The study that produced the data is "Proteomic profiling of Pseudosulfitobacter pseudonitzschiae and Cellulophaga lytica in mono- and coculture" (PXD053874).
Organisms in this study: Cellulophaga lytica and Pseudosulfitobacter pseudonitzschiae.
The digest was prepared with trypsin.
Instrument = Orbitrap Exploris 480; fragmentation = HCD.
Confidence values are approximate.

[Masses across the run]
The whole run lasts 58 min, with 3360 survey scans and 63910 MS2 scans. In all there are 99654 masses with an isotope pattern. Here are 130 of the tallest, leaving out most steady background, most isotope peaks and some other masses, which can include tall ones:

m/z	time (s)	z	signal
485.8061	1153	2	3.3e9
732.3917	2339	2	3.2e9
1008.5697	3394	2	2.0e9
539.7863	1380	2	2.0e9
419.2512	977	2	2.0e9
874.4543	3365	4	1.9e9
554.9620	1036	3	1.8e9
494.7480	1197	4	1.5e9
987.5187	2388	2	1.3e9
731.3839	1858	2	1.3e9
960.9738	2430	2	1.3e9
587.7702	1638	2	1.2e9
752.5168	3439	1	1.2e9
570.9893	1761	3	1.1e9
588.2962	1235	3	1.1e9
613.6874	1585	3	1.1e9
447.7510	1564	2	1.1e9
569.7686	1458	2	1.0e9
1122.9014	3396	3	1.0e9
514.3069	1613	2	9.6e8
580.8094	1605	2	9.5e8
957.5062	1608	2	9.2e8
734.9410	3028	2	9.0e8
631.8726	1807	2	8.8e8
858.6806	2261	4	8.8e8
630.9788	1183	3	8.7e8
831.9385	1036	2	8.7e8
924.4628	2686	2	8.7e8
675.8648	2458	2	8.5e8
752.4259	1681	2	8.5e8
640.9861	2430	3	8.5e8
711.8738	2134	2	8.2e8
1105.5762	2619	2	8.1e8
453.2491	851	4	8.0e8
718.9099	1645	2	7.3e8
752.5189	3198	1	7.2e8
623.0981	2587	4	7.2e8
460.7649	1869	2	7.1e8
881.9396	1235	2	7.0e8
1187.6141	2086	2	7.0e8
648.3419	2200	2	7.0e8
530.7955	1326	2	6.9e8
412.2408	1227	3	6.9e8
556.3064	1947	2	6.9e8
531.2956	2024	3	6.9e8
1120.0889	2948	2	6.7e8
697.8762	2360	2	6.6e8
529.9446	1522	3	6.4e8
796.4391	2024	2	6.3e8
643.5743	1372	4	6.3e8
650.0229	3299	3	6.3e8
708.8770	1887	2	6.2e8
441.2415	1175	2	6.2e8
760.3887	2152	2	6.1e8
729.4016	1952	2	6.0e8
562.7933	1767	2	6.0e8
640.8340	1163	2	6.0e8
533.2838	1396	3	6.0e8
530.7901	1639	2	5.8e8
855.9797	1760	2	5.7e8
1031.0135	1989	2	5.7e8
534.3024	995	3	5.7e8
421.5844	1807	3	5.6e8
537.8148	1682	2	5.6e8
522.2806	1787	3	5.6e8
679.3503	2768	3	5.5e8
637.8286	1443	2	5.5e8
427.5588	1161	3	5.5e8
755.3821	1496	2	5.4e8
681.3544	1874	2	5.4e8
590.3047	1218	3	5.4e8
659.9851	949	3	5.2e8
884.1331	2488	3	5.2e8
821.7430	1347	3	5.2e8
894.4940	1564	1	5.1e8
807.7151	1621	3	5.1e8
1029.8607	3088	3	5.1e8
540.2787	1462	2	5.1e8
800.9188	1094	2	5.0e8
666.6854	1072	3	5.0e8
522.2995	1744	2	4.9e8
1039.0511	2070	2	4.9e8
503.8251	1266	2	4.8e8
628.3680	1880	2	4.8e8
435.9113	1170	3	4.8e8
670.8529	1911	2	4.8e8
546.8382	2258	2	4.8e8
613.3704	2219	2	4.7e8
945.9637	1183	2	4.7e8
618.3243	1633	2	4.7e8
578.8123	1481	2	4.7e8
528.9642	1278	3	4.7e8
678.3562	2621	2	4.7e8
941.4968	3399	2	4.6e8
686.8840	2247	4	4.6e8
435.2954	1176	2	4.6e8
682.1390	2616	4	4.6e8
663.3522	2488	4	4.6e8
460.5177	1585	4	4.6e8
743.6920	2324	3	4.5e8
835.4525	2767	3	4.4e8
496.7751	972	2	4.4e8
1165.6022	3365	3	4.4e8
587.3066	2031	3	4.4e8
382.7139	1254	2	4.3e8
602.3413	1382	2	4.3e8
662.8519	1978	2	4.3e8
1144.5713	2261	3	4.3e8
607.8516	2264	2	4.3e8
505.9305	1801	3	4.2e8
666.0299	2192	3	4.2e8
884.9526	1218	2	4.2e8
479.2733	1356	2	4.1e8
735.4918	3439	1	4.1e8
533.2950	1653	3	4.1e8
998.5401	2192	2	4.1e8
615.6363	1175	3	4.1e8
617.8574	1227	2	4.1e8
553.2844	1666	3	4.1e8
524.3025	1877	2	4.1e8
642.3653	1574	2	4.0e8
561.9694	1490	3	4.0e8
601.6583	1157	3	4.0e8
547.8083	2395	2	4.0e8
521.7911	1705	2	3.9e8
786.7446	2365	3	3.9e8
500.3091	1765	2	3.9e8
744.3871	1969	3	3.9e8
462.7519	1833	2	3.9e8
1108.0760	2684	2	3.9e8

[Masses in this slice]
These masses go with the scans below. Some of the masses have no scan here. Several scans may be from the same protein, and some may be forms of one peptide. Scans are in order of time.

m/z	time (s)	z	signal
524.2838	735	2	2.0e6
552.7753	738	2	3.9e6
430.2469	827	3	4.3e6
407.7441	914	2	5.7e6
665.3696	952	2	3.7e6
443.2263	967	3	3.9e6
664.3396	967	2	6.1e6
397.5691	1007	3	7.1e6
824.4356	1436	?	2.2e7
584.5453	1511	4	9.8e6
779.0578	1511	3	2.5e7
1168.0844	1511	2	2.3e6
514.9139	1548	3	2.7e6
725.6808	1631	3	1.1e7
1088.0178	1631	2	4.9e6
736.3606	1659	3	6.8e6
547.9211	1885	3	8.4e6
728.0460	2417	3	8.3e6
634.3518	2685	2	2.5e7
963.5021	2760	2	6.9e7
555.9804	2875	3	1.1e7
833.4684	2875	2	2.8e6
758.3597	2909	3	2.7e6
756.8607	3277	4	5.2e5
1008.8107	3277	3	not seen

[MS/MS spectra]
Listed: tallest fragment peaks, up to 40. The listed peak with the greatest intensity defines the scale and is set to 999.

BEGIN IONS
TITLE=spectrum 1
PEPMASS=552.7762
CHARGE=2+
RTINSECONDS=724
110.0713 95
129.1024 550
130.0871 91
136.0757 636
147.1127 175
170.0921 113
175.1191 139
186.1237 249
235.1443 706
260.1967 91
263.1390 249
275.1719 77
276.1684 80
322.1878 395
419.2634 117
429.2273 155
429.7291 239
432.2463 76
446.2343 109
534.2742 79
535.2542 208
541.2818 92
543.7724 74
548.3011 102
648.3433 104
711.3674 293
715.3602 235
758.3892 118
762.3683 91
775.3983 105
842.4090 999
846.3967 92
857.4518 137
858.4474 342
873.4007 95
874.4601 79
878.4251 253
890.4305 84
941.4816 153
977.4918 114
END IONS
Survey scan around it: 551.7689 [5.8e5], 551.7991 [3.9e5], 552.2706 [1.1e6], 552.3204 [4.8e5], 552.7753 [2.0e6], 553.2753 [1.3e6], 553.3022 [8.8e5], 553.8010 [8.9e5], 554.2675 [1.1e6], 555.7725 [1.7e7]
Peaks accounted for: 147.1127 (y1 +K), 419.2634 (y4 +GSK), 548.3011 (y5 +E), 711.3674 (y6 +Y), 842.4090 (y7 +M), 941.4816 (y8 +V), 263.1390 (b2 +YV), 129.1024 (y1-H2O), 130.0871 (y1-NH3), 235.1443 (a2), 543.7724 (parent-H2O++), 136.0757 (imm Y)
Best hit: YVMYEGSKK
Posterior probability: 99%
Not ruled out: none in contention
Protein: rRNA (Guanine-N(2)-)-methyltransferase (Celly_0234, F0RH31)
Likely interfering peptide: KVYPNEDLK (2+), giving 260.1967 (y2), 715.3602 (y6), 846.3967 (b7), 878.4251 (y7), 977.4918 (y8)

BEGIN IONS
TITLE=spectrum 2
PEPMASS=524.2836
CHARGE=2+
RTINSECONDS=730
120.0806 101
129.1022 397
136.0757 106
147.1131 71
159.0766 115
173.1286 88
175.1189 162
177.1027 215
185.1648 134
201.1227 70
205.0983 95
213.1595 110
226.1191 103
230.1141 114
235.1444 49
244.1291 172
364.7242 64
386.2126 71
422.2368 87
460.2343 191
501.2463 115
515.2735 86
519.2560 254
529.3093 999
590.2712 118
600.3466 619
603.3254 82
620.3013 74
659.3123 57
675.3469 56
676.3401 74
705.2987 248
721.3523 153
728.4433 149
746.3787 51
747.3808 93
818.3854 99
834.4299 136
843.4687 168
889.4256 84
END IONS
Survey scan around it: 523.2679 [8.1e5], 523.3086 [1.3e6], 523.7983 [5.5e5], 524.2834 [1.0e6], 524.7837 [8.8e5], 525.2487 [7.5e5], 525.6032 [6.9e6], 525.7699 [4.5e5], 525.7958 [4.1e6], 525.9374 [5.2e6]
Peaks accounted for: 175.1189 (y1 +R), 529.3093 (y5), 600.3466 (y6 +A), 728.4433 (y7 +K), 364.7242 (y7++), 843.4687 (y8 +D), 422.2368 (y8++), 205.0983 (b2 +GF), 519.2560 (b5 +DKA), 501.2463 (b5-H2O), 177.1027 (a2), 515.2735 (parent-H2O++), 159.0766 (internal SA), 244.1291 (internal DK), 120.0806 (imm F)
Best hit: GFDKAPSAVR
Posterior probability: 99%
Not ruled out: none in contention
Protein: rRNA (Guanine-N(2)-)-methyltransferase (Celly_0234, F0RH31)

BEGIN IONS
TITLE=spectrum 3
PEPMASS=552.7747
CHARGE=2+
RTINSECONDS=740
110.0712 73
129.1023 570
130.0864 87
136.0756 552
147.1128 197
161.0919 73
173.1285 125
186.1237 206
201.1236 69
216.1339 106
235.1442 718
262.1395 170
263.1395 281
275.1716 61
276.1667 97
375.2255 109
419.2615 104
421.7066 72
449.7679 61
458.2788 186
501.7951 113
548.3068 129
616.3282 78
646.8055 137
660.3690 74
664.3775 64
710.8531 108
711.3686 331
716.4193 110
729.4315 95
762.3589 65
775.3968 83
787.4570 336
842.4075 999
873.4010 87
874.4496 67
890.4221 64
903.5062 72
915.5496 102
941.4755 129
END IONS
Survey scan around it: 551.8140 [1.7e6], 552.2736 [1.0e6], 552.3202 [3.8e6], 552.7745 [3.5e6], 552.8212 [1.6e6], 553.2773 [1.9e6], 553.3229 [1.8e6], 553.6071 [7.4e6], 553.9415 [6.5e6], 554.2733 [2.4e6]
The same precursor as scan 1 and at about the same time. Shared peaks include that scan's b2, y1, y4, y5, y6, y7 and y8.
Peaks accounted for: 147.1128 (y1 +K), 419.2615 (y4 +GSK), 548.3068 (y5 +E), 711.3686 (y6 +Y), 842.4075 (y7 +M), 421.7066 (y7++), 941.4755 (y8 +V), 263.1395 (b2 +YV), 129.1023 (y1-H2O), 130.0864 (y1-NH3), 235.1442 (a2), 216.1339 (internal SK), 136.0756 (imm Y)
Best hit: YVMYEGSKK
Posterior probability: 99%
Not ruled out: none in contention
Protein: rRNA (Guanine-N(2)-)-methyltransferase (Celly_0234, F0RH31)
Likely interfering peptide: TSKAEVIIDK (2+), giving 262.1395 (y2), 375.2255 (y3), 616.3282 (b6), 716.4193 (y6), 787.4570 (y7), 915.5496 (y8)

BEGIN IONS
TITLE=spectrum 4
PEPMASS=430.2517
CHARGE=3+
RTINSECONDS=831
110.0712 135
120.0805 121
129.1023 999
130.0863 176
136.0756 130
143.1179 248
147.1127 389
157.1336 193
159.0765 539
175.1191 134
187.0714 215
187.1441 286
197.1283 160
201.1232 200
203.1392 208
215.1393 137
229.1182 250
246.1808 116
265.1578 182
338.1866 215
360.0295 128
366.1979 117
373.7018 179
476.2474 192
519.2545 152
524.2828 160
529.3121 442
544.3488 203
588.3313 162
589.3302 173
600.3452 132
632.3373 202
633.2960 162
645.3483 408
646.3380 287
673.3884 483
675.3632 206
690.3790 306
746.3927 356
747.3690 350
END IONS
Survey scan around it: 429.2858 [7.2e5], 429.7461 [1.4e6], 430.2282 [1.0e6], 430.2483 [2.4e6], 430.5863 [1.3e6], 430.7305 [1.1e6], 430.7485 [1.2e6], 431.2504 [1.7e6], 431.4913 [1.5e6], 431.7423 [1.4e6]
Relative to scan 2, this peptide measures about 241.18 Da heavier. The peaks in common include scan 2's y1, y5 and y6.
Peaks accounted for: 175.1191 (y1 +R), 529.3121 (y5), 265.1578 (y5++), 600.3452 (y6 +A), 524.2828 (y10++), 588.3313 (y11++ +K), 120.0805 (imm F)
Best hit: IKGFDKAPSAVR
Posterior probability: 90%
Not ruled out: none in contention
Protein: rRNA (Guanine-N(2)-)-methyltransferase (Celly_0234, F0RH31)

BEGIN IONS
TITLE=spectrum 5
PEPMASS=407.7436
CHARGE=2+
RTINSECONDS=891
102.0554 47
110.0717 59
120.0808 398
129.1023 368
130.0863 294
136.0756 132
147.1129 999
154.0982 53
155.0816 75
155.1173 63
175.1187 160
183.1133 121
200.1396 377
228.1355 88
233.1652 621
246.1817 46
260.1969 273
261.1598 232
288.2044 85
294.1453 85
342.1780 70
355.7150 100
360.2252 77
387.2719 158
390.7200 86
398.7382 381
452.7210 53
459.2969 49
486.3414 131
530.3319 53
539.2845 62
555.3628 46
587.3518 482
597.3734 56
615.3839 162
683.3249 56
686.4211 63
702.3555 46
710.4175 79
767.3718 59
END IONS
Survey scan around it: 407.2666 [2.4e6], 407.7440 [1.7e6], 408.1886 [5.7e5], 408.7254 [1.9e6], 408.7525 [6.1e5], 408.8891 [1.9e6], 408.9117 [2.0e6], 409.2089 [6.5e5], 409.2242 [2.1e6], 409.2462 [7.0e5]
Peaks accounted for: 147.1129 (y1 +K), 246.1817 (y2 +V), 360.2252 (y3 +N), 459.2969 (y4 +V), 530.3319 (y5 +A), 587.3518 (y6 +G), 228.1355 (b2 +NL), 129.1023 (y1-H2O), 130.0863 (y1-NH3), 200.1396 (a2), 398.7382 (parent-H2O++), 342.1780 (internal GAVN)
Best hit: NLGAVNVK
Posterior probability: 99%
Not ruled out: none in contention
Protein: rRNA (Guanine-N(2)-)-methyltransferase (Celly_0234, F0RH31)

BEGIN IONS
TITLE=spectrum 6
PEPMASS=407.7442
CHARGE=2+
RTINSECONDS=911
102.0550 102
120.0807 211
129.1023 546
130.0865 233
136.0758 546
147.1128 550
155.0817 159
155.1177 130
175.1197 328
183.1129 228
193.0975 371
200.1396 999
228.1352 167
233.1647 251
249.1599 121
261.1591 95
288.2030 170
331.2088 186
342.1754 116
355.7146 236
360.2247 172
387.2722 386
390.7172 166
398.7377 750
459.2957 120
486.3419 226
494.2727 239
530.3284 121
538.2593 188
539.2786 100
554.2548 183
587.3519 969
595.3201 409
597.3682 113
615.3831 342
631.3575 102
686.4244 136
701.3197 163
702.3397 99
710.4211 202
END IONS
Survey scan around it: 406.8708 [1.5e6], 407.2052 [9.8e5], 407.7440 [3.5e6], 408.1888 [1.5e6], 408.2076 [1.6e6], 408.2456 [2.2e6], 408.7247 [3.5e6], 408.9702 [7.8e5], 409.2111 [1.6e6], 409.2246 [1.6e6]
Same precursor as scan 5 and at about the same time. Shared peaks include scan 5's b2, y1, y3, y4, y5 and y6.
Peaks accounted for: 147.1128 (y1 +K), 360.2247 (y3 +NV), 459.2957 (y4 +V), 530.3284 (y5 +A), 587.3519 (y6 +G), 228.1352 (b2 +NL), 129.1023 (y1-H2O), 130.0865 (y1-NH3), 200.1396 (a2), 398.7377 (parent-H2O++), 342.1754 (internal GAVN)
Best hit: NLGAVNVK
Posterior probability: 99%
Not ruled out: none in contention
Protein: rRNA (Guanine-N(2)-)-methyltransferase (Celly_0234, F0RH31)

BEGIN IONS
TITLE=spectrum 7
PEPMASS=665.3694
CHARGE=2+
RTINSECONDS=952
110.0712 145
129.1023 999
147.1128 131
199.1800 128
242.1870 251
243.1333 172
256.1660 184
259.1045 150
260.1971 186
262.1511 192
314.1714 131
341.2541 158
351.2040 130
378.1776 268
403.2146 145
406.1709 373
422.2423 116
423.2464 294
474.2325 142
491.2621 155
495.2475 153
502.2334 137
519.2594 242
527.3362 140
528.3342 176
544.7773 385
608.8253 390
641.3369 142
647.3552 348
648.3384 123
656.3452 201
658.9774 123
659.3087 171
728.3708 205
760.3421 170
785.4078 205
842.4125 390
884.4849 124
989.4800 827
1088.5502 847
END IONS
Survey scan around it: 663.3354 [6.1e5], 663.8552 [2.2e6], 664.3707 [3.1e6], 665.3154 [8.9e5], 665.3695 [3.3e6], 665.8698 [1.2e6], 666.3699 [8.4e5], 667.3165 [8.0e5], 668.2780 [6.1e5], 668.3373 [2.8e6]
Peaks accounted for: 262.1511 (y2 +SR), 641.3369 (y5 +HLE), 728.3708 (y6 +S), 842.4125 (y7 +N), 989.4800 (y8 +F), 495.2475 (y8++), 1088.5502 (y9 +V), 544.7773 (y9++), 608.8253 (y10++ +K), 242.1870 (b2 +IK), 341.2541 (b3 +V), 243.1333 (internal LE), 110.0712 (imm H)
Best hit: IKVFNSHLESR
Posterior probability: 99%
Not ruled out: none in contention
Protein: rRNA (Guanine-N(2)-)-methyltransferase (Celly_0234, F0RH31)

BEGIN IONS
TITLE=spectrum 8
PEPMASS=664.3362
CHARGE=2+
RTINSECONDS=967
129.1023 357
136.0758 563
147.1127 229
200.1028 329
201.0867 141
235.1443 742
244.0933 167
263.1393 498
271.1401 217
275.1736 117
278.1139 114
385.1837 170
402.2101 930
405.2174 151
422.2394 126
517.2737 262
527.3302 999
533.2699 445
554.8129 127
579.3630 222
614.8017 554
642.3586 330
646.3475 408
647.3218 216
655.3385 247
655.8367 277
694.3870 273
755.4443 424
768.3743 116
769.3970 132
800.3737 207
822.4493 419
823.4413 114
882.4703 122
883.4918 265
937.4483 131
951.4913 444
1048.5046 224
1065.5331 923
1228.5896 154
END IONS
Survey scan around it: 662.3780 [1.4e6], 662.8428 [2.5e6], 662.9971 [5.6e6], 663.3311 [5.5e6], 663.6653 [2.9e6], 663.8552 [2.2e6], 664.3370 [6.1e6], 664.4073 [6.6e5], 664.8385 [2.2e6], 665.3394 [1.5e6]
Peaks accounted for: 147.1127 (y1 +K), 579.3630 (y4 +LYR), 694.3870 (y5 +D), 822.4493 (y6 +Q), 951.4913 (y7 +E), 1065.5331 (y8 +N), 533.2699 (y8++), 1228.5896 (y9 +Y), 614.8017 (y9++), 263.1393 (b2 +VY), 129.1023 (y1-H2O), 1048.5046 (y8-NH3), 235.1443 (a2), 244.0933 (internal NE), 278.1139 (internal YN), 136.0758 (imm Y)
Best hit: VYNEQDLYRK
Posterior probability: 99%
Not ruled out: none in contention
Protein: rRNA (Guanine-N(2)-)-methyltransferase (Celly_0234, F0RH31)

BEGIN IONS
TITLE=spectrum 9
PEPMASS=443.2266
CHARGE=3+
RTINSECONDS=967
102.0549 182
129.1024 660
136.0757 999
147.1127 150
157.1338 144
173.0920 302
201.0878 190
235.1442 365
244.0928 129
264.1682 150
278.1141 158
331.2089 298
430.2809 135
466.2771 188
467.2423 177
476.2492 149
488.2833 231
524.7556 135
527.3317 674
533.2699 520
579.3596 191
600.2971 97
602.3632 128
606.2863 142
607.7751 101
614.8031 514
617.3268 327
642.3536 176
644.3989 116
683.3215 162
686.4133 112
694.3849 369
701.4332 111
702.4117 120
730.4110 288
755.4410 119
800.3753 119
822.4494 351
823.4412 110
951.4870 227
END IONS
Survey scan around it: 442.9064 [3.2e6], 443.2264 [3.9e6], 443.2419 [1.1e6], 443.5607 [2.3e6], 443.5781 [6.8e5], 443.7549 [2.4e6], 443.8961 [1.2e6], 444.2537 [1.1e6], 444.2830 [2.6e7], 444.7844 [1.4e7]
The same neutral mass as scan 8, in a different charge state and at about the same time. Recurring here: scan 8's y1, y4, y5, y6, y7, y8++ and y9++.
Peaks accounted for: 147.1127 (y1 +K), 466.2771 (y3 +YR), 579.3596 (y4 +L), 694.3849 (y5 +D), 822.4494 (y6 +Q), 951.4870 (y7 +E), 476.2492 (y7++), 533.2699 (y8++ +N), 614.8031 (y9++ +Y), 129.1024 (y1-H2O), 467.2423 (y7-H2O++), 524.7556 (y8-NH3++), 606.2863 (y9-NH3++), 235.1442 (a2), 244.0928 (internal NE), 278.1141 (internal YN), 102.0549 (imm E), 136.0757 (imm Y)
Best hit: VYNEQDLYRK
Posterior probability: 99%
Not ruled out: none in contention
Protein: rRNA (Guanine-N(2)-)-methyltransferase (Celly_0234, F0RH31)

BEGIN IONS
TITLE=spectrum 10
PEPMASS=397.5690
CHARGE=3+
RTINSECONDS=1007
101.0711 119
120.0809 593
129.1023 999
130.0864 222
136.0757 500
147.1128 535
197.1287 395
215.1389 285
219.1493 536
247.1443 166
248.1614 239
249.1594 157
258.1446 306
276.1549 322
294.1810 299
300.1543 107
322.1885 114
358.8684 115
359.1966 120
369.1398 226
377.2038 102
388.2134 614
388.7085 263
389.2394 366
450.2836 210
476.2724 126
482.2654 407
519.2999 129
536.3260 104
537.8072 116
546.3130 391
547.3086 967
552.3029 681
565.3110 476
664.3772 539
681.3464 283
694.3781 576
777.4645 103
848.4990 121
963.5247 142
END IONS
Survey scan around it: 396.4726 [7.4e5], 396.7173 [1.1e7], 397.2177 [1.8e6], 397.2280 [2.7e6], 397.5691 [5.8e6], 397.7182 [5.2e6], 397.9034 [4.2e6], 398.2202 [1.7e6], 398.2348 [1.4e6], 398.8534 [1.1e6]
Peaks accounted for: 322.1885 (y2 +FR), 450.2836 (y3 +K), 565.3110 (y4 +D), 664.3772 (y5 +V), 777.4645 (y6 +I), 389.2394 (y6++), 848.4990 (y7 +A), 963.5247 (y8 +D), 482.2654 (y8++), 546.3130 (y9++ +K), 537.8072 (y9-NH3++), 300.1543 (internal DAI), 120.0809 (imm F)
Best hit: VKDAIVDKFR
Posterior probability: 99%
Not ruled out: none in contention
Protein: rRNA (Guanine-N(2)-)-methyltransferase (Celly_0234, F0RH31)

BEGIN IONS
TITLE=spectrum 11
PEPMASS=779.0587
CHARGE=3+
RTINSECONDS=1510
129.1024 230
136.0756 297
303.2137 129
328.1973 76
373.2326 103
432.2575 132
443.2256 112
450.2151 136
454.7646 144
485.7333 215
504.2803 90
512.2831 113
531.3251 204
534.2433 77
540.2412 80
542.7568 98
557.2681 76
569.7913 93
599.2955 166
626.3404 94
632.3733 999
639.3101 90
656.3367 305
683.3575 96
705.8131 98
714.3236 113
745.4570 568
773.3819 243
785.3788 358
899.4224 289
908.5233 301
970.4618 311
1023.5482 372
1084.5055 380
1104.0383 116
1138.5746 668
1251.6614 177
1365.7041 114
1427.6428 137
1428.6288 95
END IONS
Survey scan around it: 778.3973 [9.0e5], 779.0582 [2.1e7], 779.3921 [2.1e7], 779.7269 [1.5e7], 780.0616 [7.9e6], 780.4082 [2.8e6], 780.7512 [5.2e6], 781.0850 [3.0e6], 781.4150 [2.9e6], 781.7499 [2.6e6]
Peaks accounted for: 303.2137 (y2 +RK), 432.2575 (y3 +E), 531.3251 (y4 +V), 632.3733 (y5 +T), 745.4570 (y6 +I), 373.2326 (y6++), 908.5233 (y7 +Y), 454.7646 (y7++), 1023.5482 (y8 +D), 512.2831 (y8++), 1138.5746 (y9 +D), 569.7913 (y9++), 1251.6614 (y10 +L), 1365.7041 (y11 +N), 683.3575 (y11++), 1104.0383 (y19++), 328.1973 (b3 +KAQ), 443.2256 (b4 +D), 557.2681 (b5 +N), 656.3367 (b6 +V), 785.3788 (b7 +E), 899.4224 (b8 +N), 450.2151 (b8++), 970.4618 (b9 +A), 485.7333 (b9++), 1084.5055 (b10 +N), 542.7568 (b10++), 599.2955 (b11++ +L), 1427.6428 (b13 +DD), 714.3236 (b13++), 129.1024 (y1-H2O), 540.2412 (b5-NH3), 639.3101 (b6-NH3), 534.2433 (b10-NH3++), 705.8131 (b13-NH3++), 773.3819 (parent-NH3+++), 136.0756 (imm Y)
Best hit: KAQDNVENANLDDYITVERK
Posterior probability: 99%
Not ruled out: none in contention
Protein: rRNA (Guanine-N(2)-)-methyltransferase (Celly_0234, F0RH31)

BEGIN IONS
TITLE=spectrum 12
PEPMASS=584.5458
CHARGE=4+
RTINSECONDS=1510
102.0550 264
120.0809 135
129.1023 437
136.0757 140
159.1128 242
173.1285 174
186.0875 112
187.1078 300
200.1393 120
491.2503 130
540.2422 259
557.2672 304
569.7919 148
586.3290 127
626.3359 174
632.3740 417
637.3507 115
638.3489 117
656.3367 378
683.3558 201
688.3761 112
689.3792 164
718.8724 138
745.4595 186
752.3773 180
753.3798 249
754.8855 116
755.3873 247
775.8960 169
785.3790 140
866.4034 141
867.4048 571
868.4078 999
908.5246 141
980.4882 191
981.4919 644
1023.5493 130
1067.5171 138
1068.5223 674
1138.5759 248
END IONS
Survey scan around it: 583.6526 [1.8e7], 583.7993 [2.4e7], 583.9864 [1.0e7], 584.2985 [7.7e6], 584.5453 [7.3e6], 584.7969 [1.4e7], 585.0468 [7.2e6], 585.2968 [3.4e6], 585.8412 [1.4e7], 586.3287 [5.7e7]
The same neutral mass as scan 11, in a different charge state and at about the same time. The peaks in common include scan 11's b7, y5, y6, y7, y8, y9, y9++ and y11++.
Peaks accounted for: 632.3740 (y5), 745.4595 (y6 +I), 908.5246 (y7 +Y), 1023.5493 (y8 +D), 1138.5759 (y9 +D), 569.7919 (y9++), 626.3359 (y10++ +L), 683.3558 (y11++ +N), 718.8724 (y12++ +A), 775.8960 (y13++ +N), 1068.5223 (y18++), 200.1393 (b2 +KA), 557.2672 (b5 +QDN), 656.3367 (b6 +V), 785.3790 (b7 +E), 129.1023 (y1-H2O), 540.2422 (b5-NH3), 186.0875 (internal NA), 102.0550 (imm E), 136.0757 (imm Y)
Best hit: KAQDNVENANLDDYITVERK
Posterior probability: 99%
Not ruled out: none in contention
Protein: rRNA (Guanine-N(2)-)-methyltransferase (Celly_0234, F0RH31)

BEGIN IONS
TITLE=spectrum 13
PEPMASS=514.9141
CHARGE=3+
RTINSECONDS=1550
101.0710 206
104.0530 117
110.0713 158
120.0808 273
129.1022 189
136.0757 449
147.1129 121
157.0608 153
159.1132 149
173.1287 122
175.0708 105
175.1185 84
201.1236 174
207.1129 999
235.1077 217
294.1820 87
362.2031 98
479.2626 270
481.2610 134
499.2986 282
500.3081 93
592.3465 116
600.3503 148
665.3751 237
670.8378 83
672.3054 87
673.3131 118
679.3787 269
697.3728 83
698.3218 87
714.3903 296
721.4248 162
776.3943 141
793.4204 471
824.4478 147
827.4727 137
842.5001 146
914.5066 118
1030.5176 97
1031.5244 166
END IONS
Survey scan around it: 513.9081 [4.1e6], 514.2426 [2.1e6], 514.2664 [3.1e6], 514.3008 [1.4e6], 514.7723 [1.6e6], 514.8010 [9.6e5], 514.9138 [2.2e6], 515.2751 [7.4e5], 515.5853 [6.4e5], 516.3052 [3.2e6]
Peaks accounted for: 147.1129 (y1 +K), 362.2031 (y3 +SQ), 824.4478 (y7), 481.2610 (y8++ +H), 670.8378 (y11++ +MFT), 129.1022 (y1-H2O), 175.0708 (a2), 101.0710 (imm Q), 104.0530 (imm M), 110.0713 (imm H), 120.0808 (imm F), 136.0757 (imm Y)
Best hit: SDMFTHSLYVSQK
Posterior probability: 90%
Not ruled out: none in contention
Protein: rRNA (Guanine-N(2)-)-methyltransferase (Celly_0234, F0RH31)

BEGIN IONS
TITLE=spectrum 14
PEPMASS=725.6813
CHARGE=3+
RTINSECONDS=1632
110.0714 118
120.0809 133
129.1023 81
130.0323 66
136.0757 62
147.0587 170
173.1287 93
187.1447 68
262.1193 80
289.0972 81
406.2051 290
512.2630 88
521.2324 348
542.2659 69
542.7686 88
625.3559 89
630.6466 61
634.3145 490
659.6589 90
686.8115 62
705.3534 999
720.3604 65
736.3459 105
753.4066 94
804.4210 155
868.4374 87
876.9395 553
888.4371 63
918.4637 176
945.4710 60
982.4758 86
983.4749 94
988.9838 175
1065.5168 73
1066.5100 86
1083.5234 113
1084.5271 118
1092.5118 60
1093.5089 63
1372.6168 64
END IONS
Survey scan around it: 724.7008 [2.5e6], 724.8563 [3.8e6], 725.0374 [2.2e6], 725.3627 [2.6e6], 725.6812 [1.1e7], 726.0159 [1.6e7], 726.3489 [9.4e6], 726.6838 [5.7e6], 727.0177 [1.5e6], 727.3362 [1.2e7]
Peaks accounted for: 406.2051 (y4), 521.2324 (y5 +D), 634.3145 (y6 +L), 705.3534 (y7 +A), 804.4210 (y8 +V), 918.4637 (y9 +N), 1092.5118 (y10 +C[+71.0371]), 262.1193 (b2 +FN), 512.2630 (b4 +IH), 753.4066 (b6 +IQ), 982.4758 (b8 +ND), 1083.5234 (b9 +T), 542.2659 (b9++), 1065.5168 (b9-H2O), 289.0972 (internal C[+71.0371]N), 110.0714 (imm H), 120.0809 (imm F), 542.7686 (b9++ M+1), 983.4749 (b8 M+1), 1084.5271 (b9 M+1), 1093.5089 (y10 M+1)
Best hit: FNIHIQNDTC[+71.0371]NVALDSSGR
Posterior probability: 90%
Not ruled out: none in contention
Protein: rRNA (Guanine-N(2)-)-methyltransferase (Celly_0234, F0RH31)

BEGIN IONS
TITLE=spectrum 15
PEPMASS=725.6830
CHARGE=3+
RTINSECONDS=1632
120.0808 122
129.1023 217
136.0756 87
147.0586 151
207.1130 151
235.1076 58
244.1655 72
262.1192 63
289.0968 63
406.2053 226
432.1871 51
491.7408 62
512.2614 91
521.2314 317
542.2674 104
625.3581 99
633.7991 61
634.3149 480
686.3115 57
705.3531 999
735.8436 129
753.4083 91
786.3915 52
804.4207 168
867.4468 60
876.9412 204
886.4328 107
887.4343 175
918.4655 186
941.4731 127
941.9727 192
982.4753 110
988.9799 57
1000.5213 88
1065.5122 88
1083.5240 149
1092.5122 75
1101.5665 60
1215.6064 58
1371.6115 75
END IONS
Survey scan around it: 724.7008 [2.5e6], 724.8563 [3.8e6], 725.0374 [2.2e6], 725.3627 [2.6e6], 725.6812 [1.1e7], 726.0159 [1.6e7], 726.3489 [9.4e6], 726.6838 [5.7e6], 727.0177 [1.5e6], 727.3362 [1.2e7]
Same precursor as scan 14 and at about the same time. Shared peaks include that scan's b9++, y4, y5, y6, y7, y8, y9 and y10.
Peaks accounted for: 406.2053 (y4), 521.2314 (y5 +D), 634.3149 (y6 +L), 705.3531 (y7 +A), 804.4207 (y8 +V), 918.4655 (y9 +N), 1092.5122 (y10 +C[+71.0371]), 262.1192 (b2 +FN), 512.2614 (b4 +IH), 753.4083 (b6 +IQ), 867.4468 (b7 +N), 982.4753 (b8 +D), 491.7408 (b8++), 1083.5240 (b9 +T), 542.2674 (b9++), 1371.6115 (b11 +C[+71.0371]N), 686.3115 (b11++), 735.8436 (b12++ +V), 1065.5122 (b9-H2O), 289.0968 (internal C[+71.0371]N), 120.0808 (imm F)
Best hit: FNIHIQNDTC[+71.0371]NVALDSSGR
Posterior probability: 90%
Not ruled out: none in contention
Protein: rRNA (Guanine-N(2)-)-methyltransferase (Celly_0234, F0RH31)

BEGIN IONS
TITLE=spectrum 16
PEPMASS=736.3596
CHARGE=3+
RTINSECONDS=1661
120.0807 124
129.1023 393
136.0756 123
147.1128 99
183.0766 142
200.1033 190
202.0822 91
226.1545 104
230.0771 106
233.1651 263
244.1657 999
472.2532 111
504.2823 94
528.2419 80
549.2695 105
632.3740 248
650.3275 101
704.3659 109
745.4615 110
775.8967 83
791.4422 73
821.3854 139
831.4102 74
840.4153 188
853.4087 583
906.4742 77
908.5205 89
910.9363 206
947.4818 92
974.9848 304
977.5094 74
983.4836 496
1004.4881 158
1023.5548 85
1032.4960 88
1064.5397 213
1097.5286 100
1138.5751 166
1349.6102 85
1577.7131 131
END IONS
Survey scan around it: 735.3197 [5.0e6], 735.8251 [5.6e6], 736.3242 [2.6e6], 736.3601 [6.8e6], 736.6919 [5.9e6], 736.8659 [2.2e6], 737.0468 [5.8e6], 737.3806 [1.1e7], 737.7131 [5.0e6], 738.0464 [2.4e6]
Compared with scan 12, this peptide measures about 128.10 Da lighter. Recurring here: scan 12's y5, y6, y7, y8, y9 and y13++. Shifted by that mass, divided by the ion's charge: scan 12's b6 to 528.2419 (b5 here), y18++ to 1004.4881 (y17++ here).
Peaks accounted for: 147.1128 (y1 +K), 632.3740 (y5), 745.4615 (y6 +I), 908.5205 (y7 +Y), 1023.5548 (y8 +D), 1138.5751 (y9 +D), 775.8967 (y13++), 840.4153 (y14++ +E), 1004.4881 (y17++ +DNV), 200.1033 (b2 +AQ), 528.2419 (b5 +DNV), 129.1023 (y1-H2O), 831.4102 (y14-H2O++), 183.0766 (b2-NH3), 136.0756 (imm Y)
Best hit: AQDNVENANLDDYITVERK
Posterior probability: 99%
Not ruled out: none in contention
Protein: rRNA (Guanine-N(2)-)-methyltransferase (Celly_0234, F0RH31)
Likely interfering peptide: FIKDLEDNGLSADYIRDPK (3+), giving 244.1657 (y2), 504.2823 (b4), 791.4422 (y6), 906.4742 (y7), 977.5094 (y8), 1032.4960 (b9), 1064.5397 (y9)

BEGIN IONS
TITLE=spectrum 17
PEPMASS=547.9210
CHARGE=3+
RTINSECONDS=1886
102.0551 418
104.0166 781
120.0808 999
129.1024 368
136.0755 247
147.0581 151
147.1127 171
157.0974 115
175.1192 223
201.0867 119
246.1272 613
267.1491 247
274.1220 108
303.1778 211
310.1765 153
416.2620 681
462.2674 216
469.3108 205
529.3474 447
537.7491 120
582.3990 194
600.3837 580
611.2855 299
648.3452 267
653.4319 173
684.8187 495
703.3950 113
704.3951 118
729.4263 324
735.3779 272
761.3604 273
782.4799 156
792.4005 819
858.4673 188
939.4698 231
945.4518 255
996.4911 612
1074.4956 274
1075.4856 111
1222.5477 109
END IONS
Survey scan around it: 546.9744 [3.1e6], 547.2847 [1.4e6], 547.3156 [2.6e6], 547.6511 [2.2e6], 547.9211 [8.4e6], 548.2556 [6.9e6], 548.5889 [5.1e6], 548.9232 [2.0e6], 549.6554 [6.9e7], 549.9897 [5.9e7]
Peaks accounted for: 147.1127 (y1 +K), 310.1765 (y2 +Y), 945.4518 (y8), 1074.4956 (y9 +E), 537.7491 (y9++), 611.2855 (y10++ +F), 684.8187 (y11++ +F), 274.1220 (b2 +C[+71.0371]V), 129.1024 (y1-H2O), 147.0581 (a1), 246.1272 (a2), 102.0551 (imm E), 120.0808 (imm F), 136.0755 (imm Y)
Best hit: C[+71.0371]VFFEGDKGFMYK
Posterior probability: 90%
Not ruled out: none in contention
Protein: rRNA (Guanine-N(2)-)-methyltransferase (Celly_0234, F0RH31)

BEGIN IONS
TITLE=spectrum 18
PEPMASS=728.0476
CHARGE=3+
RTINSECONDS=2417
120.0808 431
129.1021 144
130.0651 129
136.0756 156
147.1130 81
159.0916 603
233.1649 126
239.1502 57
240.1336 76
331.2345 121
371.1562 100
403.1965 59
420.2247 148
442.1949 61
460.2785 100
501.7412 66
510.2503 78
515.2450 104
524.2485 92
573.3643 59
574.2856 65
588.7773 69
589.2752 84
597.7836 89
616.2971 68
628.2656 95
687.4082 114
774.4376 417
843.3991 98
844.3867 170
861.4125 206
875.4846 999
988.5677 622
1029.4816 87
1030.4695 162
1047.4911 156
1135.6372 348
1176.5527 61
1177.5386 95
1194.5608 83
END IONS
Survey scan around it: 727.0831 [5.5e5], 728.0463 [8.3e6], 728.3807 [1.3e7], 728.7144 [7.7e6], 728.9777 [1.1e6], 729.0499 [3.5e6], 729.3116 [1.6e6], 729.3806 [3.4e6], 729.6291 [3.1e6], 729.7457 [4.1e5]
Peaks accounted for: 147.1130 (y1 +K), 331.2345 (y3 +AL), 460.2785 (y4 +E), 573.3643 (y5 +L), 687.4082 (y6 +N), 774.4376 (y7 +S), 875.4846 (y8 +T), 988.5677 (y9 +I), 1135.6372 (y10 +F), 420.2247 (b3 +QKY), 861.4125 (b8), 1047.4911 (b9 +W), 524.2485 (b9++), 1194.5608 (b10 +F), 597.7836 (b10++), 129.1021 (y1-H2O), 239.1502 (b2-H2O), 240.1336 (b2-NH3), 120.0808 (b2-H2O++), 403.1965 (b3-NH3), 843.3991 (b8-H2O), 844.3867 (b8-NH3), 1029.4816 (b9-H2O), 1030.4695 (b9-NH3), 515.2450 (b9-H2O++), 1176.5527 (b10-H2O), 1177.5386 (b10-NH3), 588.7773 (b10-H2O++), 589.2752 (b10-NH3++), 371.1562 (internal PGTD), 442.1949 (internal PGTDA), 136.0756 (imm Y), 159.0916 (imm W)
Best hit: QKYPGTDAWFITSNLEALK
Posterior probability: 99%
Not ruled out: none in contention
Protein: rRNA (Guanine-N(2)-)-methyltransferase (Celly_0234, F0RH31)

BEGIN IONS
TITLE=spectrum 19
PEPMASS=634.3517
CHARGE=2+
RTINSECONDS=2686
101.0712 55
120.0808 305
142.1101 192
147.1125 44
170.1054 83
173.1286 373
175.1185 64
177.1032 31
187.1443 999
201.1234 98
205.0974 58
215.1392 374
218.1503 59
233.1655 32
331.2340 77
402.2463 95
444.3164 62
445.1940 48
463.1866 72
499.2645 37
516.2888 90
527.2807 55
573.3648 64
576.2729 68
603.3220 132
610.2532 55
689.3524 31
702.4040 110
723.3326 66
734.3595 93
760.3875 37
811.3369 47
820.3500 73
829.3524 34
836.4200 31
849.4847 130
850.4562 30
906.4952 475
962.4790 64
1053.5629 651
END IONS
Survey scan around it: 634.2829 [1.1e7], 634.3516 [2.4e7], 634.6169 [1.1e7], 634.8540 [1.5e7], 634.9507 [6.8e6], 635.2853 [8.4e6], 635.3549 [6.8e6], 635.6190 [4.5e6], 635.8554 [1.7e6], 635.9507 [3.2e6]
Peaks accounted for: 147.1125 (y1 +K), 218.1503 (y2 +A), 331.2340 (y3 +L), 444.3164 (y4 +I), 573.3648 (y5 +E), 702.4040 (y6 +E), 906.4952 (y8 +GF), 1053.5629 (y9 +F), 527.2807 (y9++), 215.1392 (b2 +TL), 201.1234 (y2-NH3), 187.1443 (a2), 177.1032 (internal FG-CO), 205.0974 (internal FG), 463.1866 (internal GFEE), 120.0808 (imm F)
Best hit: TLFGFEEILAK
Posterior probability: 99%
Not ruled out: none in contention
Protein: rRNA (Guanine-N(2)-)-methyltransferase (Celly_0234, F0RH31)

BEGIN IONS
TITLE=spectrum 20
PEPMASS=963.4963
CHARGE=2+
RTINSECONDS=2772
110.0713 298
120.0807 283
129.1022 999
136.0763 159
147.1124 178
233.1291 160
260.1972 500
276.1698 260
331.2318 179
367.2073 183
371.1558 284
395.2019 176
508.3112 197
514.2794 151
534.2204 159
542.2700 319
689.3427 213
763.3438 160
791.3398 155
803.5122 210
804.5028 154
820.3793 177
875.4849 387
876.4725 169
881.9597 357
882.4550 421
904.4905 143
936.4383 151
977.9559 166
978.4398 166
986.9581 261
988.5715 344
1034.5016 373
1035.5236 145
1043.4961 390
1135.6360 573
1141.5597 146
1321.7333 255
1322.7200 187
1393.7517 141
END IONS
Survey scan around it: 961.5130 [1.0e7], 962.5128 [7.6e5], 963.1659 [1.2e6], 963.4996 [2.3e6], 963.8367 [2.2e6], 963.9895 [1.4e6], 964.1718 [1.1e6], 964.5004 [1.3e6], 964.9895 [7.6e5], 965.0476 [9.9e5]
Relative to scan 18, the neutral mass is about 256.14 Da lighter. Shared peaks include scan 18's y1, y3, y8, y9 and y10. Moved by the same mass: scan 18's b9 to 791.3398 (b7 here).
Peaks accounted for: 147.1124 (y1 +K), 260.1972 (y2 +L), 331.2318 (y3 +A), 875.4849 (y8), 988.5715 (y9 +I), 1135.6360 (y10 +F), 1321.7333 (y11 +W), 881.9597 (y16++), 534.2204 (b5), 791.3398 (b7 +AW), 129.1022 (y1-H2O), 233.1291 (a2), 763.3438 (a7), 371.1558 (internal PGTD), 120.0807 (imm F), 136.0763 (imm Y), 882.4550 (y16++ M+1)
Best hit: YPGTDAWFITSNLEALK
Posterior probability: 90%
Not ruled out: none in contention
Protein: rRNA (Guanine-N(2)-)-methyltransferase (Celly_0234, F0RH31)
Likely interfering peptide: GLSHFFMGSIGEDVANHATIPVVTFKI (3+), giving 395.2019 (b4), 508.3112 (y4), 542.2700 (b5), 689.3427 (b6), 820.3793 (b7)

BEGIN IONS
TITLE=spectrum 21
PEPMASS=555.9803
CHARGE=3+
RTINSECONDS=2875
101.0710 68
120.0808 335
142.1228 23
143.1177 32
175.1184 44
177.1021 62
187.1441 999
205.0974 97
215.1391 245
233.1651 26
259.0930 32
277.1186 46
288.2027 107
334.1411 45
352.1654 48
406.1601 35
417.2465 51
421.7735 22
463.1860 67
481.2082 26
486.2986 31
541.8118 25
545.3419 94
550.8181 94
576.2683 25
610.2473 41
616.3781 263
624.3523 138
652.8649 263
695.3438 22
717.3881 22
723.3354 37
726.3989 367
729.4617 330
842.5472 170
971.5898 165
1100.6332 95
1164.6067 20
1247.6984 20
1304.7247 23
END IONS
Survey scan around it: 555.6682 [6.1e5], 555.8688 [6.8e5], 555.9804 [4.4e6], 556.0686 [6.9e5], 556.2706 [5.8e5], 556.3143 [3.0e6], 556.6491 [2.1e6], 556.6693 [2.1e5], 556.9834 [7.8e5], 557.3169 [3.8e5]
Compared with scan 19, the neutral mass is about 398.23 Da heavier. Shared peaks include scan 19's b2. Shifted by that mass: scan 19's y1 to 545.3419 (y4 here), y2 to 616.3781 (y5 here), y3 to 729.4617 (y6 here), y4 to 842.5472 (y7 here), y5 to 971.5898 (y8 here).
Peaks accounted for: 175.1184 (y1 +R), 288.2027 (y2 +L), 417.2465 (y3 +E), 545.3419 (y4 +K), 616.3781 (y5 +A), 729.4617 (y6 +L), 842.5472 (y7 +I), 421.7735 (y7++), 971.5898 (y8 +E), 486.2986 (y8++), 1100.6332 (y9 +E), 550.8181 (y9++), 1247.6984 (y10 +F), 624.3523 (y10++), 1304.7247 (y11 +G), 652.8649 (y11++), 726.3989 (y12++ +F), 215.1391 (b2 +TL), 695.3438 (b6), 541.8118 (y9-H2O++), 717.3881 (y12-H2O++), 187.1441 (a2), 177.1021 (internal FG-CO), 205.0974 (internal FG), 259.0930 (internal EE), 277.1186 (internal FE), 334.1411 (internal GFE), 352.1654 (internal FGF), 406.1601 (internal FEE), 463.1860 (internal GFEE), 481.2082 (internal FGFE), 120.0808 (imm F)
Best hit: TLFGFEEILAKELR
Posterior probability: 99%
Not ruled out: none in contention
Protein: rRNA (Guanine-N(2)-)-methyltransferase (Celly_0234, F0RH31)

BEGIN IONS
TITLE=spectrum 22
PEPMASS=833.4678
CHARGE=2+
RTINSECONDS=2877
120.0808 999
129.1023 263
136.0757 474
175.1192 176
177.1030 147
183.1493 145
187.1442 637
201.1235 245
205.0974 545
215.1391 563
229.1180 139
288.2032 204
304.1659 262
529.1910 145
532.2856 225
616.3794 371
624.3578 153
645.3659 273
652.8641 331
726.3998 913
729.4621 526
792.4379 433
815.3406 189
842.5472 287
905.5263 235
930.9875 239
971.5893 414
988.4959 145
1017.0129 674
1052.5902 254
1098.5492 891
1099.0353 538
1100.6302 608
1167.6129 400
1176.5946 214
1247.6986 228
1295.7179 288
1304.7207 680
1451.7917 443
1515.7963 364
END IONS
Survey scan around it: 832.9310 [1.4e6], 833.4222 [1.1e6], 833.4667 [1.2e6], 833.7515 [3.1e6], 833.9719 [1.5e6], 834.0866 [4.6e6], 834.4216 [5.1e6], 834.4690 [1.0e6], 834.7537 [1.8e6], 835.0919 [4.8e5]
The same neutral mass as scan 21, in a different charge state and at about the same time. The peaks in common include that scan's y7, y8, y9, y10, y10++, y11, y11++ and y12++.
Peaks accounted for: 175.1192 (y1 +R), 288.2032 (y2 +L), 616.3794 (y5 +AKE), 729.4621 (y6 +L), 842.5472 (y7 +I), 971.5893 (y8 +E), 1100.6302 (y9 +E), 1247.6986 (y10 +F), 624.3578 (y10++), 1304.7207 (y11 +G), 652.8641 (y11++), 1451.7917 (y12 +F), 726.3998 (y12++), 215.1391 (b2 +TL), 187.1442 (a2), 177.1030 (internal FG-CO), 205.0974 (internal FG), 120.0808 (imm F)
Best hit: TLFGFEEILAKELR
Posterior probability: 99%
Not ruled out: none in contention
Protein: rRNA (Guanine-N(2)-)-methyltransferase (Celly_0234, F0RH31)

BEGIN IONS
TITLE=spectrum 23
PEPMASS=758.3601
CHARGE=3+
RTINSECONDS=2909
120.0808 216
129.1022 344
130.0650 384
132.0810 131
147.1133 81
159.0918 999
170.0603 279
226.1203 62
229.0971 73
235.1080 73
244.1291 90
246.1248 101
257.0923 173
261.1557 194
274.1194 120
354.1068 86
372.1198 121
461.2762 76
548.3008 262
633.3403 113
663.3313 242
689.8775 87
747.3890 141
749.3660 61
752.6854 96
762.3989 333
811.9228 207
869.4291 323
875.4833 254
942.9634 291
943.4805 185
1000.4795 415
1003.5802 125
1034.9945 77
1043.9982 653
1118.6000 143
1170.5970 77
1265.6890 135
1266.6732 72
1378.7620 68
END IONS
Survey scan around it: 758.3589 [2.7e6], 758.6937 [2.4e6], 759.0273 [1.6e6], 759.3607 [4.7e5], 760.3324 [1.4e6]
Peaks accounted for: 147.1133 (y1 +K), 261.1557 (y2 +N), 461.2762 (y4 +SL), 548.3008 (y5 +S), 663.3313 (y6 +D), 762.3989 (y7 +V), 875.4833 (y8 +I), 1003.5802 (y9 +K), 1118.6000 (y10 +D), 1265.6890 (y11 +F), 633.3403 (y11++), 1378.7620 (y12 +L), 689.8775 (y12++), 747.3890 (y13++ +D), 811.9228 (y14++ +E), 869.4291 (y15++ +D), 942.9634 (y16++ +F), 1000.4795 (y17++ +D), 1043.9982 (y18++ +S), 274.1194 (b2 +WS), 129.1022 (y1-H2O), 244.1291 (y2-NH3), 1034.9945 (y18-H2O++), 246.1248 (a2), 752.6854 (parent-NH3+++), 120.0808 (imm F), 159.0918 (imm W)
Best hit: WSDFDEDLFDKIVDSSLNK
Posterior probability: 99%
Not ruled out: none in contention
Protein: rRNA (Guanine-N(2)-)-methyltransferase (Celly_0234, F0RH31)

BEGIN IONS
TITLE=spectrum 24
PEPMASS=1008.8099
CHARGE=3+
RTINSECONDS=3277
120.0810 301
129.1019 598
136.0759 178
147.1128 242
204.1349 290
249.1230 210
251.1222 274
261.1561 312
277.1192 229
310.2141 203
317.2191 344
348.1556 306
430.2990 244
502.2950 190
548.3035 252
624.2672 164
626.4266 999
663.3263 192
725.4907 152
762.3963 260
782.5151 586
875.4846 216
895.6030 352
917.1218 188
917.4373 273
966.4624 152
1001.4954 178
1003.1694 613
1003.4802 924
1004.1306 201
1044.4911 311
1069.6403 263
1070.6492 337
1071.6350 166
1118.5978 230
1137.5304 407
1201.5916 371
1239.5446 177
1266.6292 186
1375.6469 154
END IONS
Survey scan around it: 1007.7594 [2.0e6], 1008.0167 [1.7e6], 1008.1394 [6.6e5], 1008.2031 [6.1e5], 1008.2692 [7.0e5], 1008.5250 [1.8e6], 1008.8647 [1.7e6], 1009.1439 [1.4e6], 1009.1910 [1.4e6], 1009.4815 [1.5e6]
Relative to scan 23, this peptide measures about 751.35 Da heavier. The peaks in common include that scan's y1, y2, y5, y6, y7, y8 and y10.
Peaks accounted for: 147.1128 (y1 +K), 261.1561 (y2 +N), 548.3035 (y5 +SSL), 663.3263 (y6 +D), 762.3963 (y7 +V), 875.4846 (y8 +I), 502.2950 (y9++ +K), 1118.5978 (y10 +D), 277.1192 (b2 +EF), 348.1556 (b3 +A), 624.2672 (b5 +FE), 129.1019 (y1-H2O), 249.1230 (a2), 120.0810 (imm F)
Best hit: EFAFEKWSDFDEDLFDKIVDSSLNK
Posterior probability: 90%
Not ruled out: none in contention
Protein: rRNA (Guanine-N(2)-)-methyltransferase (Celly_0234, F0RH31)

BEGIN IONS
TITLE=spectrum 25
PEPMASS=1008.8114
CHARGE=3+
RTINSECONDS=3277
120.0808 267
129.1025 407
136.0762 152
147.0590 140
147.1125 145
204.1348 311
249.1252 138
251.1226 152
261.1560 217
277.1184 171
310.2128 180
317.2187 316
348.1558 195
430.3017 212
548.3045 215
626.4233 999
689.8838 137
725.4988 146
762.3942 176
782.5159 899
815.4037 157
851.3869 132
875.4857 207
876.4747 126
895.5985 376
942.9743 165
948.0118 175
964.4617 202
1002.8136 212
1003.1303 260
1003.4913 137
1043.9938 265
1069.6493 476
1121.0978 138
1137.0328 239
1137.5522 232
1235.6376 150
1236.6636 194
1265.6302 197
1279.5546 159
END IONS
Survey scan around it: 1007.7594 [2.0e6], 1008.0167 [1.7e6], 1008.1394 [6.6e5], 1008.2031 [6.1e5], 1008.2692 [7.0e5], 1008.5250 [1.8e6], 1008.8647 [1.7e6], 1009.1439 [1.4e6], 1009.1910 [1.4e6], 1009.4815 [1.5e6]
The same precursor as scan 24 and at about the same time. Shared peaks include that scan's b2, b3, y1, y2, y5, y7 and y8.
Peaks accounted for: 147.1125 (y1 +K), 261.1560 (y2 +N), 548.3045 (y5 +SSL), 762.3942 (y7 +VD), 875.4857 (y8 +I), 689.8838 (y12++), 942.9743 (y16++), 1043.9938 (y18++ +SD), 1137.0328 (y19++ +W), 277.1184 (b2 +EF), 348.1558 (b3 +A), 129.1025 (y1-H2O), 249.1252 (a2), 1002.8136 (parent-H2O+++), 1003.1303 (parent-NH3+++), 120.0808 (imm F)
Best hit: EFAFEKWSDFDEDLFDKIVDSSLNK
Posterior probability: 90%
Not ruled out: none in contention
Protein: rRNA (Guanine-N(2)-)-methyltransferase (Celly_0234, F0RH31)

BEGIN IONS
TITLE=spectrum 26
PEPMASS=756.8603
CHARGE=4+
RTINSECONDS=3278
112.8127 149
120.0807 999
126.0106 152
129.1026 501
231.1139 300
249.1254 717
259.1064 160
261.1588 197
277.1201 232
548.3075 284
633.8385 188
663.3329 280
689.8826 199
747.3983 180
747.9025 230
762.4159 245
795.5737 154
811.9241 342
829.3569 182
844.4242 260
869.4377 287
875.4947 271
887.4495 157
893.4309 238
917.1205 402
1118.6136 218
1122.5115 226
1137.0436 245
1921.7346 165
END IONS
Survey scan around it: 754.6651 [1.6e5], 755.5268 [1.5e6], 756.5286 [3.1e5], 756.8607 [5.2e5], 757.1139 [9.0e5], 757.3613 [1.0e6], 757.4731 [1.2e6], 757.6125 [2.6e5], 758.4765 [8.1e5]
Same neutral mass as scan 25, at another charge and at about the same time. Shared peaks include scan 25's b2, y2, y5, y8, y12++ and y19++.
Peaks accounted for: 261.1588 (y2 +NK), 548.3075 (y5 +SSL), 663.3329 (y6 +D), 875.4947 (y8 +IV), 1118.6136 (y10 +DK), 689.8826 (y12++ +LF), 747.3983 (y13++ +D), 811.9241 (y14++ +E), 869.4377 (y15++ +D), 1137.0436 (y19++), 277.1201 (b2 +EF), 129.1026 (y1-H2O), 259.1064 (b2-H2O), 249.1254 (a2), 120.0807 (imm F), 747.9025 (y13++ M+1)
Best hit: EFAFEKWSDFDEDLFDKIVDSSLNK
Posterior probability: 90%
Not ruled out: none in contention
Protein: rRNA (Guanine-N(2)-)-methyltransferase (Celly_0234, F0RH31)

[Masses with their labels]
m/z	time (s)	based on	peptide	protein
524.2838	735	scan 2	GFDKAPSAVR	rRNA (Guanine-N(2)-)-methyltransferase (F0RH31)
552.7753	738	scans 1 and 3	YVMYEGSKK	rRNA (Guanine-N(2)-)-methyltransferase (F0RH31)
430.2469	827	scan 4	IKGFDKAPSAVR	rRNA (Guanine-N(2)-)-methyltransferase (F0RH31)
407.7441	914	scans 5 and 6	NLGAVNVK	rRNA (Guanine-N(2)-)-methyltransferase (F0RH31)
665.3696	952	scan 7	IKVFNSHLESR	rRNA (Guanine-N(2)-)-methyltransferase (F0RH31)
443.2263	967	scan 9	VYNEQDLYRK	rRNA (Guanine-N(2)-)-methyltransferase (F0RH31)
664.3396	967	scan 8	VYNEQDLYRK	rRNA (Guanine-N(2)-)-methyltransferase (F0RH31)
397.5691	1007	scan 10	VKDAIVDKFR	rRNA (Guanine-N(2)-)-methyltransferase (F0RH31)
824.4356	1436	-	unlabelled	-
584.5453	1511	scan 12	KAQDNVENANLDDYITVERK	rRNA (Guanine-N(2)-)-methyltransferase (F0RH31)
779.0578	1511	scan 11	KAQDNVENANLDDYITVERK	rRNA (Guanine-N(2)-)-methyltransferase (F0RH31)
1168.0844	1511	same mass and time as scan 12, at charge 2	KAQDNVENANLDDYITVERK	rRNA (Guanine-N(2)-)-methyltransferase (F0RH31)
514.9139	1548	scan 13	SDMFTHSLYVSQK	rRNA (Guanine-N(2)-)-methyltransferase (F0RH31)
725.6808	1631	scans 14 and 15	FNIHIQNDTC[+71.0371]NVALDSSGR	rRNA (Guanine-N(2)-)-methyltransferase (F0RH31)
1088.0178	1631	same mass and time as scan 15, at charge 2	FNIHIQNDTC[+71.0371]NVALDSSGR	rRNA (Guanine-N(2)-)-methyltransferase (F0RH31)
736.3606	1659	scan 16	AQDNVENANLDDYITVERK	rRNA (Guanine-N(2)-)-methyltransferase (F0RH31)
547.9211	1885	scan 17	C[+71.0371]VFFEGDKGFMYK	rRNA (Guanine-N(2)-)-methyltransferase (F0RH31)
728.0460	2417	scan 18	QKYPGTDAWFITSNLEALK	rRNA (Guanine-N(2)-)-methyltransferase (F0RH31)
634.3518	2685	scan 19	TLFGFEEILAK	rRNA (Guanine-N(2)-)-methyltransferase (F0RH31)
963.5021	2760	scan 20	YPGTDAWFITSNLEALK	rRNA (Guanine-N(2)-)-methyltransferase (F0RH31)
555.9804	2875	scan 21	TLFGFEEILAKELR	rRNA (Guanine-N(2)-)-methyltransferase (F0RH31)
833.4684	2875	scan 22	TLFGFEEILAKELR	rRNA (Guanine-N(2)-)-methyltransferase (F0RH31)
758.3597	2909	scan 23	WSDFDEDLFDKIVDSSLNK	rRNA (Guanine-N(2)-)-methyltransferase (F0RH31)
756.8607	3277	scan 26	EFAFEKWSDFDEDLFDKIVDSSLNK	rRNA (Guanine-N(2)-)-methyltransferase (F0RH31)
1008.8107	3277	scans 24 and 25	EFAFEKWSDFDEDLFDKIVDSSLNK	rRNA (Guanine-N(2)-)-methyltransferase (F0RH31)

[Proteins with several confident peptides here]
- Scans 1, 2, 3, 4, 5, 6, 7, 8, 9, 10, 11, 12, 13, 14, 15, 16, 17, 18, 19, 20, 21, 22, 23, 24, 25 and 26: 18 peptides of rRNA (Guanine-N(2)-)-methyltransferase (Celly_0234, F0RH31). These scans cover residues 20-41, 46-58, 78-87, 111-133, 151-169, 234-258, 266-297, 339-357, 367-377 and 381-389 of its 397 residues.